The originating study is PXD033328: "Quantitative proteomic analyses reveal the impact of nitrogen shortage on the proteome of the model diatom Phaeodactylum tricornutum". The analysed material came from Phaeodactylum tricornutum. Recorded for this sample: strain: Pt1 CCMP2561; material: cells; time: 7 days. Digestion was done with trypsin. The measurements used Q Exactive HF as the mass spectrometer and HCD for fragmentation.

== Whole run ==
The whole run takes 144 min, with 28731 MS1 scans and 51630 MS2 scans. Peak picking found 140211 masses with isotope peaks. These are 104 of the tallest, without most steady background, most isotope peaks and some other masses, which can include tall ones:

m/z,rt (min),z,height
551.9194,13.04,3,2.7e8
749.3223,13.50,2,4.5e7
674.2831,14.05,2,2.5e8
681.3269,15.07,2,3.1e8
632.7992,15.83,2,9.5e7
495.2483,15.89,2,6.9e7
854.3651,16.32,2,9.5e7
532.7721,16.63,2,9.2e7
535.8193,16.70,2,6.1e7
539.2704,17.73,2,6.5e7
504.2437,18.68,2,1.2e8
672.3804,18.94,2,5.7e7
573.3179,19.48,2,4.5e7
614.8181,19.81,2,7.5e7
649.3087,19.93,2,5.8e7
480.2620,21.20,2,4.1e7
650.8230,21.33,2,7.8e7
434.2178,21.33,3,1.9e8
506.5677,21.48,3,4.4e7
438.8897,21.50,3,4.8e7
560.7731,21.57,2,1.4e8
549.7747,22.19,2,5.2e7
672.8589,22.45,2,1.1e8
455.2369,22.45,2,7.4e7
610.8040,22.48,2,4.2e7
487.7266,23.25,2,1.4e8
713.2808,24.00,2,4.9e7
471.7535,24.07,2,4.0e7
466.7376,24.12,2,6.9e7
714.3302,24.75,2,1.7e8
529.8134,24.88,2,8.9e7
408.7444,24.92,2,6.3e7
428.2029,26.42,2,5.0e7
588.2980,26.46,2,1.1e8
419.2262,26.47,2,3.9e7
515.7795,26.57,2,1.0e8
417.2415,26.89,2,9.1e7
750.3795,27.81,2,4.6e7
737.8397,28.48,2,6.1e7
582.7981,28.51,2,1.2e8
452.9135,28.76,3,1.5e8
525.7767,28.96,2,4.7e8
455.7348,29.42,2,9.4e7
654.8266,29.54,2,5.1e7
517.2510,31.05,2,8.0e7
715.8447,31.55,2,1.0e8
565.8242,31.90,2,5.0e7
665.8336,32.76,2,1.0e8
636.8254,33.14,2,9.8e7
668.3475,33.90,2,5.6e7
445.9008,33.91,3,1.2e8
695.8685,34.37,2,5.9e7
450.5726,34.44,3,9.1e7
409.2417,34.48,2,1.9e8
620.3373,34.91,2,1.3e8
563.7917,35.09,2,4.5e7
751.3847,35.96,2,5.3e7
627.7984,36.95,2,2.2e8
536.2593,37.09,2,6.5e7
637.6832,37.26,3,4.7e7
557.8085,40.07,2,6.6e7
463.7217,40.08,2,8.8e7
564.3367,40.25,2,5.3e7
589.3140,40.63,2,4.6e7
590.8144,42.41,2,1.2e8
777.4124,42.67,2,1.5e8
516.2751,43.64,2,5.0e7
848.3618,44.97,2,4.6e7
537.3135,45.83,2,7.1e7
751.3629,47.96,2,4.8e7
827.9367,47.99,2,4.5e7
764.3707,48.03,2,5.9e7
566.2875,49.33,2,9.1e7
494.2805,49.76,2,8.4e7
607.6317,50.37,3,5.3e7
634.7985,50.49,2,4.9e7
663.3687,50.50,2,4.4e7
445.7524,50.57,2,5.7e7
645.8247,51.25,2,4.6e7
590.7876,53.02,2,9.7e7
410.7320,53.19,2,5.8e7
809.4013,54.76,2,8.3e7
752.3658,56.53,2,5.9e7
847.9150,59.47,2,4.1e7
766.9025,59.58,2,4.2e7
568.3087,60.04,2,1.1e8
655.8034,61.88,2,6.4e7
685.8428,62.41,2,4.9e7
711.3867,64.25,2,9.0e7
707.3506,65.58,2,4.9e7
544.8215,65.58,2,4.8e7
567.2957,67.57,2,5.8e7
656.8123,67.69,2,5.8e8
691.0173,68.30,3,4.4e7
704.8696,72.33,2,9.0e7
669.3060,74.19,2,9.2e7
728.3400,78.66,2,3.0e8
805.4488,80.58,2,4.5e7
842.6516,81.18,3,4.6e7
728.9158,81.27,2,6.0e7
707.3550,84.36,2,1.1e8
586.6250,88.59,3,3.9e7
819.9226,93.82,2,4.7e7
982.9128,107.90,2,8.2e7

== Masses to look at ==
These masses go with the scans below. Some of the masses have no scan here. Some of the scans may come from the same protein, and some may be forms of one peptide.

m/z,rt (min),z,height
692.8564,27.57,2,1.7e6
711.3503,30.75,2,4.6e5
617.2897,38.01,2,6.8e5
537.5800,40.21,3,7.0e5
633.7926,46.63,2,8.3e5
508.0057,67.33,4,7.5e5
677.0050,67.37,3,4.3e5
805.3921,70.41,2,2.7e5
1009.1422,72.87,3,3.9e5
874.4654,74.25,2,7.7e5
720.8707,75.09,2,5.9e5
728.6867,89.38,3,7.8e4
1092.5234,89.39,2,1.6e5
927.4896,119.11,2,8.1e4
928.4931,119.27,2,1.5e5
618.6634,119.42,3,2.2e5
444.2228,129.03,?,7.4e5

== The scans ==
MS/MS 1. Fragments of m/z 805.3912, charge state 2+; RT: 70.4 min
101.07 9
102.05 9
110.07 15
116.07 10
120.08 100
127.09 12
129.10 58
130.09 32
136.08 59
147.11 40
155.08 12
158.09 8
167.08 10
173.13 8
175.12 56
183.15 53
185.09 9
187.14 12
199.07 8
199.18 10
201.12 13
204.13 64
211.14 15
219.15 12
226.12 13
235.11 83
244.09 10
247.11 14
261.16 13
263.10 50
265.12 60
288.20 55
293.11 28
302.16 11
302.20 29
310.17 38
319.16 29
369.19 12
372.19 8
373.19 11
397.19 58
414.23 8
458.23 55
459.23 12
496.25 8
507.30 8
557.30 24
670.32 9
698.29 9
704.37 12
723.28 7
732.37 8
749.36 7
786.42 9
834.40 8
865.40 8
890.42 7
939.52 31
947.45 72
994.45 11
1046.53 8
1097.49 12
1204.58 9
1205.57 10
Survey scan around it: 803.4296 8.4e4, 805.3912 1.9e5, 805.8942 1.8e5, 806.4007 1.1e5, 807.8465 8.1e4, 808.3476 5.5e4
Plausible peptides:
1. EYLPIEGDADFVNK [0.99]
Source protein: aspartate transaminase (AAT_1, B7G9Y7)
Explained peaks: F immonium 120.08; a2 265.12; Y immonium 136.08; y1-H2O 129.10; y1 147.11; y1-NH3 130.09; b2 293.11; y2 261.16; y9 994.45; internal GDA 244.09; y11 1204.58; a1 102.05; y8 865.40; y4 507.30

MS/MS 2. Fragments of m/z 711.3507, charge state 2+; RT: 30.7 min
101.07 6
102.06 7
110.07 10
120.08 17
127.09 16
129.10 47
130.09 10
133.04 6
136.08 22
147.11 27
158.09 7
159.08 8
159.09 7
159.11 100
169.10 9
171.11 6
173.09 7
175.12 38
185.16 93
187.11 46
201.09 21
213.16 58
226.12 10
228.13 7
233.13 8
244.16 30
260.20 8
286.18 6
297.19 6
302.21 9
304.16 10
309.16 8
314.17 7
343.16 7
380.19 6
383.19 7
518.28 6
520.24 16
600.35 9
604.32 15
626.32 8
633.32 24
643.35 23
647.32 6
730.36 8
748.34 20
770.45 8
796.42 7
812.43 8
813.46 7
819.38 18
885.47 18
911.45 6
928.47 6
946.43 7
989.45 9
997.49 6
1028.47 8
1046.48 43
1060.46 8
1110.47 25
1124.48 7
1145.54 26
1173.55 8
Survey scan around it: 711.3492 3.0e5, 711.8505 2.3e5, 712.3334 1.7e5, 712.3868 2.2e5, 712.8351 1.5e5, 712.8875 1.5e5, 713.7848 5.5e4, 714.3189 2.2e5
Plausible peptides:
1. VLVGSM[Oxidation]ADLSEER [0.99]
Source protein: Uncharacterized protein (PTTT1_LOCUS27483, A0A8J9S843)
Explained peaks: a2 185.16; b2 213.16; y10-CH4SO 1046.48; y1 175.12; y11-CH4SO 1145.54; y10 1110.47; y5 633.32; y6 748.34; y7 819.38; y4 520.24; y2 304.16; y9-CH4SO 989.45; y1-NH3 158.09; E immonium 102.06

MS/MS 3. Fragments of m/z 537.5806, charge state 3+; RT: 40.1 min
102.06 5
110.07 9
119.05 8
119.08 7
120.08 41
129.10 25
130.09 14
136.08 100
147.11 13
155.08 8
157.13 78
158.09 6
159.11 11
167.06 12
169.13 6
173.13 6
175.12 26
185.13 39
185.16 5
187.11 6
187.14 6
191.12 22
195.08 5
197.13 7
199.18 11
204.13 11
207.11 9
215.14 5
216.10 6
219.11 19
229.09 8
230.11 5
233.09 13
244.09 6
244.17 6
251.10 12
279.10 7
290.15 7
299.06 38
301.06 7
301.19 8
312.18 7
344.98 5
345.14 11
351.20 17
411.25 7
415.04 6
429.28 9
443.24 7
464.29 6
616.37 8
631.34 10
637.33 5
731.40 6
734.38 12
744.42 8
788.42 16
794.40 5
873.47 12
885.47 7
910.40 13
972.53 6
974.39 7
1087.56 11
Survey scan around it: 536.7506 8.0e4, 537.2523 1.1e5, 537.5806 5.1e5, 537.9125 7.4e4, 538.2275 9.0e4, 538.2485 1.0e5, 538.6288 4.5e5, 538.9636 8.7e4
Plausible peptides:
1. ALAFAYGDEM[Oxidation]DVHR [0.90]
Source protein: aspartate transaminase (AAT_1, B7G9Y7)
Explained peaks: Y immonium 136.08; a2 157.13; F immonium 120.08; b2 185.13; y1 175.12; y8-CH4SO 910.40; H immonium 110.07; y3 411.25; y2 312.18; y8 974.39; internal AFA 290.15; y1-NH3 158.09; b6 637.33; E immonium 102.06
Likely also present: SVPGDAGSLLR, 2+, precursor 536.29. Ions: b2 187.11; y6 616.37; y7 731.40; y8 788.42; y9 885.47

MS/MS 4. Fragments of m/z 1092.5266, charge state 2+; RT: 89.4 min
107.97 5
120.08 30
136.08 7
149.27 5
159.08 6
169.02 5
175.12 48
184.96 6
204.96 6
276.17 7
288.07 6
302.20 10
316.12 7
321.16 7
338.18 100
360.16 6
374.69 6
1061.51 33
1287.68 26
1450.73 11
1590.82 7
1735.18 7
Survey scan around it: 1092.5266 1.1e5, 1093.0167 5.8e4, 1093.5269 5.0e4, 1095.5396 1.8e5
Plausible peptides:
1. EGEITGM[Oxidation]YLIDEEGILETR [0.90]
Source protein: Photosystem II reaction center Psb28 protein (psb28, A0T0H5)
Explained peaks: y1 175.12; y9 1061.51; y11 1287.68; y12 1450.73; b3 316.12; Y immonium 136.08; y2 276.17; a2 159.08

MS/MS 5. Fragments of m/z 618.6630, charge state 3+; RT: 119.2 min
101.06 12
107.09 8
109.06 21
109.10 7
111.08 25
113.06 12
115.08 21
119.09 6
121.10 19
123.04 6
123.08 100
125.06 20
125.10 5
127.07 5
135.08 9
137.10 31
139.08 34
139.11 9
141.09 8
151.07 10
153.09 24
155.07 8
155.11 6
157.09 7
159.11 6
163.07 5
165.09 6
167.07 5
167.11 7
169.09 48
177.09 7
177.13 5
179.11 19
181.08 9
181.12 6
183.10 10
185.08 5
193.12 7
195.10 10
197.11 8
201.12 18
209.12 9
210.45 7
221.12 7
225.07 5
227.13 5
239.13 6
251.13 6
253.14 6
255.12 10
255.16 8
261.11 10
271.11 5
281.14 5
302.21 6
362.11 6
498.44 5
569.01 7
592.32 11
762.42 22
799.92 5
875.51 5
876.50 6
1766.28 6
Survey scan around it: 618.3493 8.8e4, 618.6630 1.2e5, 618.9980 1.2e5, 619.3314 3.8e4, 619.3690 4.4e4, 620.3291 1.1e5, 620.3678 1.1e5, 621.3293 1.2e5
Plausible peptides:
1. DLEAGPPDAILGIAQAFR [0.60]
Source protein: aspartate transaminase (AAT_1, B7G9Y7), if the peptide is right
Explained peaks: y7 762.42; a2 201.12; y5 592.32; y3 2+ 197.11; y8 875.51

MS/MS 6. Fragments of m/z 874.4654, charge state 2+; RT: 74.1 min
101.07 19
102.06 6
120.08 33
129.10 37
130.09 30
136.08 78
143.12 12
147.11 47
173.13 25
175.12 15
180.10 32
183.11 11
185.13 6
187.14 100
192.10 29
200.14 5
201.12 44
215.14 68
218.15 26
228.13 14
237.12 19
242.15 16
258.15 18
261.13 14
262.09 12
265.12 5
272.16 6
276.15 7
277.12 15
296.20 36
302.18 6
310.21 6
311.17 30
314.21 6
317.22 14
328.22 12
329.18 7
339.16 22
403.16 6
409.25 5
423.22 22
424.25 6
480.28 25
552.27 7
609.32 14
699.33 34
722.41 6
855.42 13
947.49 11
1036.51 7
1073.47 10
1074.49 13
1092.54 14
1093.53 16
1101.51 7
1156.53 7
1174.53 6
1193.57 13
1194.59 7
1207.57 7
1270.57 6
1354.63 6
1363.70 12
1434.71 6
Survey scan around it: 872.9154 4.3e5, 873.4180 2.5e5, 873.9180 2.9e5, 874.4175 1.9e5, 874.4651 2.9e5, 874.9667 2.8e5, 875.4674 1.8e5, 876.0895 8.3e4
Plausible peptides:
1. ISIAGLNDQNLEYVAK [0.99]
Source protein: aspartate transaminase (AAT_1, B7G9Y7)
Explained peaks: Y immonium 136.08; y1 147.11; b2 201.12; y1-H2O 129.10; b3-H2O 296.20; y1-NH3 130.09; y2 218.15; a2 173.13; y4 480.28; Q immonium 101.07; internal IAG 242.15; y5 609.32; y3 317.22; y10 1193.57; y12 1363.70; b2-H2O 183.11; y8-NH3 947.49; internal SIAG 329.18; b5-H2O 424.25; internal SIA 272.16; y13 1434.71; b3 314.21; y6 722.41; E immonium 102.06; y2-H2O 200.14

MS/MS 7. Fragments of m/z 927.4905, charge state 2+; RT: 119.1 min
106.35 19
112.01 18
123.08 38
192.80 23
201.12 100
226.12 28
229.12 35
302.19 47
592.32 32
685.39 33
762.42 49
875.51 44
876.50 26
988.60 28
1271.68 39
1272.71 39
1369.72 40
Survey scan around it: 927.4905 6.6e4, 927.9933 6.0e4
Plausible peptides:
1. DLEAGPPDAILGIAQAFR [0.90]
Source protein: aspartate transaminase (AAT_1, B7G9Y7)
Explained peaks: a2 201.12; y7 762.42; y8 875.51; b2 229.12; y5 592.32; y9 988.60; internal AGP 226.12

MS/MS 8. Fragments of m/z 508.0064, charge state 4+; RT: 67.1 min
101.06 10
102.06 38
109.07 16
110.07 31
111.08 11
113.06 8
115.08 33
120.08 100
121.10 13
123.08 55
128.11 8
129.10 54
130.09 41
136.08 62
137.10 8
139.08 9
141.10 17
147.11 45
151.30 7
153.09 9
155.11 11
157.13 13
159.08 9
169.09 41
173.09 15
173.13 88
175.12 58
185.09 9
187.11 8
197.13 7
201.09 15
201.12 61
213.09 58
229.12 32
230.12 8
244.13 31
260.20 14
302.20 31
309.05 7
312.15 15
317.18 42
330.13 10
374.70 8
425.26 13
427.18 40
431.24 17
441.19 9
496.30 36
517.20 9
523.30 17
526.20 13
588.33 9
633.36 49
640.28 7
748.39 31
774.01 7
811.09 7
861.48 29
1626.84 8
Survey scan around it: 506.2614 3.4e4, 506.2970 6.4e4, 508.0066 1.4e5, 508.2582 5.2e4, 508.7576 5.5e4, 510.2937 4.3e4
Plausible peptides:
1. VEPDVDAEEALLDHAHLR [0.99]
Source protein: PDZ domain-containing protein (PHATRDRAFT_50157, B7GD52)
Explained peaks: a2 201.12; y1 175.12; y5 633.36; y5 2+ 317.18; internal PDVD 427.18; E immonium 102.06; y4 496.30; b2 229.12; H immonium 110.07; y6 748.39; y7 861.48; y7 2+ 431.24; y9 2+ 523.30; internal PDV 312.15; y3 425.26; internal DVD 330.13; b4 441.19; y6 2+ 374.70

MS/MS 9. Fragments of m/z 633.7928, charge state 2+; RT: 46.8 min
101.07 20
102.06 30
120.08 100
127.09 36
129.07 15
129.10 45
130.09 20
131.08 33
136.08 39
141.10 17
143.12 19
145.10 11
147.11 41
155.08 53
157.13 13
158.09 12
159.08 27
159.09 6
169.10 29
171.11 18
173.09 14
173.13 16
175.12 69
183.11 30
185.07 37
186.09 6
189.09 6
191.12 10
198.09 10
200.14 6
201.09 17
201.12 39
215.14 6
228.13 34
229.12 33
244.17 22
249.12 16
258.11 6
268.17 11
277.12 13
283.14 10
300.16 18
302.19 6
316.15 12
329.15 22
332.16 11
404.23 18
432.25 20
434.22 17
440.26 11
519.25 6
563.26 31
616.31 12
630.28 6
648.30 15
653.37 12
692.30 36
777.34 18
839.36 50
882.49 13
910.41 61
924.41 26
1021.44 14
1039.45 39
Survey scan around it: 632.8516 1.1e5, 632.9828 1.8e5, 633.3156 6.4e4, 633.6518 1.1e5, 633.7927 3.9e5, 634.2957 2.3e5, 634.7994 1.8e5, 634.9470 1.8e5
Plausible peptides:
1. GAVEAFEEC[Carbamidomethyl]VR [0.99]
Source protein: PDZ domain-containing protein (PHATRDRAFT_50157, B7GD52)
Explained peaks: F immonium 120.08; y1 175.12; y7 910.41; y8 1039.45; y5 692.30; b3 228.13; y4 563.26; E immonium 102.06; a2 101.07; internal AVE 300.16; y3 434.22; b2 129.07; y8-H2O 1021.44; y1-NH3 158.09; a3 200.14

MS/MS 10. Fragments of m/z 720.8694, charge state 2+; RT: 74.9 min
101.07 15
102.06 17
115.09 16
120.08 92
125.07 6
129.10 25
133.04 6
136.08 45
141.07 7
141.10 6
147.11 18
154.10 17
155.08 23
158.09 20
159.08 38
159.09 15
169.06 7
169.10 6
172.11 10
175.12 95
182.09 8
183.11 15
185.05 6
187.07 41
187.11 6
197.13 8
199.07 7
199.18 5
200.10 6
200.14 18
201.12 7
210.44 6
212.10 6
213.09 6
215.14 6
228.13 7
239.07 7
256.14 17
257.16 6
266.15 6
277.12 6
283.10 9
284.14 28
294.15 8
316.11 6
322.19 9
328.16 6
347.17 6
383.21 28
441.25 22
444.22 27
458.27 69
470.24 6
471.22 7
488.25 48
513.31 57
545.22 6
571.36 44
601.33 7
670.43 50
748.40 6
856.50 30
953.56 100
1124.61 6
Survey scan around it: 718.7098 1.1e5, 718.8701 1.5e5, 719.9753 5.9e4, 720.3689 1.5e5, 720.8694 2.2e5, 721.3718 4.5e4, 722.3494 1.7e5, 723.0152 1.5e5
Plausible peptides:
1. DAEGNPWVLPSVR with an M+1 precursor [0.99]
Source protein: aspartate transaminase (AAT_1, B7G9Y7)
Explained peaks: y8 953.56; y1 175.12; y4 458.27; y6 670.43; y5 571.36; b2 187.07; a2 159.08; y7 856.50; internal PW 284.14; internal PWV 383.21; y4-NH3 441.25; y1-NH3 158.09; internal PW-CO 256.14; E immonium 102.06; W immonium 159.09; b2-H2O 169.06; y2-NH3 257.16; b3 316.11; internal NP 212.10; internal SV-H2O 169.10; internal SV 187.11

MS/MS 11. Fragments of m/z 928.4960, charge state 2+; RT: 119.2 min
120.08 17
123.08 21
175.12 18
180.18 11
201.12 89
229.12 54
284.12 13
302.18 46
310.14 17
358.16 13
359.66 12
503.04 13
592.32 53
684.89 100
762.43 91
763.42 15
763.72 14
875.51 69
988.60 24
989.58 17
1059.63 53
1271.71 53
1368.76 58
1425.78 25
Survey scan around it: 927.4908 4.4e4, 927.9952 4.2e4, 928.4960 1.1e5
Plausible peptides:
1. DLEAGPPDAILGIAQAFR with an M+2 precursor [0.99]
Source protein: aspartate transaminase (AAT_1, B7G9Y7)
Explained peaks: y13 2+ 684.89; y7 762.43; a2 201.12; y8 875.51; y13 1368.76; b2 229.12; y12 1271.71; y5 592.32; y10 1059.63; y14 1425.78; y9 988.60; y1 175.12; internal PPD 310.14; F immonium 120.08; b3 358.16; internal PDA 284.12

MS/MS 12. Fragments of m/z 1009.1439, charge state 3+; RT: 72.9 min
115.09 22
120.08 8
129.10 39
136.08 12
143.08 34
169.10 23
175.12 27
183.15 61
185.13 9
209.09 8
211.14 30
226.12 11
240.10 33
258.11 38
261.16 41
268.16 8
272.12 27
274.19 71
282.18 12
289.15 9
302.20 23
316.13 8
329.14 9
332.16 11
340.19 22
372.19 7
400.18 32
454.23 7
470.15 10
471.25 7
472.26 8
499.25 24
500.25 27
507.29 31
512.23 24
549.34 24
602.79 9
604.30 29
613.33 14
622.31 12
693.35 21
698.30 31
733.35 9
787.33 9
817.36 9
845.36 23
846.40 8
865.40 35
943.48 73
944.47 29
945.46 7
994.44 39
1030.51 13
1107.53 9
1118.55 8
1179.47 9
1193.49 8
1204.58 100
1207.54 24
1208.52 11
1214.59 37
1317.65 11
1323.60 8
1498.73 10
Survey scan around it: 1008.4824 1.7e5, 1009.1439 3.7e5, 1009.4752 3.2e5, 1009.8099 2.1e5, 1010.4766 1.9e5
Against scan 1, the neutral mass is about 1415.64 Da heavier. Recurring here: scan 1's y2, y4, y8, y9 and y11.
Plausible peptides:
1. AAEQVLM[Oxidation]ADNDNKEYLPIEGDADFVNK [0.99]
Source protein: aspartate transaminase (AAT_1, B7G9Y7)
Explained peaks: y11 1204.58; y2 261.16; y9 994.44; y1-H2O 129.10; y8 865.40; b2 143.08; b4 400.18; y4 507.29; y5-H2O 604.30; b3 272.12; internal PIEGD 512.23; y21 2+ 1207.54; b5 499.25; internal PIE 340.19; a2 115.09; y6 693.35; Y immonium 136.08; y5 622.31; internal LM[Oxidation]A 332.16; y12 1317.65; y11 2+ 602.79; y10 1107.53; internal AEQ 329.14; F immonium 120.08; a4 372.19

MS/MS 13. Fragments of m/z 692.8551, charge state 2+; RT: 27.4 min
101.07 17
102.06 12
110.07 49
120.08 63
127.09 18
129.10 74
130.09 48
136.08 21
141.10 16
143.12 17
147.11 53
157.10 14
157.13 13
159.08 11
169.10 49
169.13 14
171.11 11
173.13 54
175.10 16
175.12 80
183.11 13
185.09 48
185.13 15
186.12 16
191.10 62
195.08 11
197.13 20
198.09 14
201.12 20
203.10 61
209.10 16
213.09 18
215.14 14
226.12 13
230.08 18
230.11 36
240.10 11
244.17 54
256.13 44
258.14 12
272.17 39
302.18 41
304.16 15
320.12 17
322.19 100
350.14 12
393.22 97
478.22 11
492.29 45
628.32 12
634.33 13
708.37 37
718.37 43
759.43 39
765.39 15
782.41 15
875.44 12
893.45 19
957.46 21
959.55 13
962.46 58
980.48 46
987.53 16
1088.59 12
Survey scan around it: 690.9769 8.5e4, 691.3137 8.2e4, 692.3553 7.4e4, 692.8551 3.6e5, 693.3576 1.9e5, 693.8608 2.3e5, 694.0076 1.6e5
Plausible peptides:
1. AIHAVTDGQSITTA [0.99]
Source protein: aspartate transaminase (AAT_1, B7G9Y7)
Explained peaks: b3 322.19; b4 393.22; y2 191.10; b10-H2O 962.46; H immonium 110.07; b10 980.48; b5 492.29; b7 708.37; b9 893.45; Q immonium 101.07; b8 765.39; b2 185.13; a2 157.13; b9-H2O 875.44

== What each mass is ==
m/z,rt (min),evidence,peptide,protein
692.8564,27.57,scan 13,AIHAVTDGQSITTA,aspartate transaminase (B7G9Y7)
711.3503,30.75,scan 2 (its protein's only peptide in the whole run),VLVGSM[Oxidation]ADLSEER,Uncharacterized protein (A0A8J9S843) (rests on one peptide)
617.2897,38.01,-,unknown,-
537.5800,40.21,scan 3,ALAFAYGDEM[Oxidation]DVHR,aspartate transaminase (B7G9Y7)
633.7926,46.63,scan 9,GAVEAFEEC[Carbamidomethyl]VR,PDZ domain-containing protein (B7GD52)
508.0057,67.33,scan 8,VEPDVDAEEALLDHAHLR,PDZ domain-containing protein (B7GD52)
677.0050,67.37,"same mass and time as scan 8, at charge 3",VEPDVDAEEALLDHAHLR,PDZ domain-containing protein (B7GD52)
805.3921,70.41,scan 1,EYLPIEGDADFVNK,aspartate transaminase (B7G9Y7)
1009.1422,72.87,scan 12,AAEQVLM[Oxidation]ADNDNKEYLPIEGDADFVNK,aspartate transaminase (B7G9Y7)
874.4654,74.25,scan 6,ISIAGLNDQNLEYVAK,aspartate transaminase (B7G9Y7)
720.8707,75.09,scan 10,DAEGNPWVLPSVR with an M+1 precursor,aspartate transaminase (B7G9Y7)
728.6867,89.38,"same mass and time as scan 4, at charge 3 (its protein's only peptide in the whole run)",EGEITGM[Oxidation]YLIDEEGILETR,psb28 (rests on one peptide)
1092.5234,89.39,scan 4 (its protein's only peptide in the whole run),EGEITGM[Oxidation]YLIDEEGILETR,psb28 (rests on one peptide)
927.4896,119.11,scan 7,DLEAGPPDAILGIAQAFR,aspartate transaminase (B7G9Y7)
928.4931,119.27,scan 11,DLEAGPPDAILGIAQAFR with an M+2 precursor,aspartate transaminase (B7G9Y7)
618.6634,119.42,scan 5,DLEAGPPDAILGIAQAFR (uncertain),"aspartate transaminase (B7G9Y7), if the peptide is right"
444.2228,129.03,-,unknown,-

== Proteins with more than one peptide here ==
- Scans 1, 3, 6, 7, 10, 11, 12 and 13: 7 peptides of aspartate transaminase (AAT_1, B7G9Y7). These scans cover residues 37-54, 71-124 and 406-435 of its 435 residues. Scan 5 may belong here too.
- Scans 8 and 9: 2 peptides of PDZ domain-containing protein (PHATRDRAFT_50157, B7GD52). These scans cover residues 63-80 and 358-368 of its 1494 residues.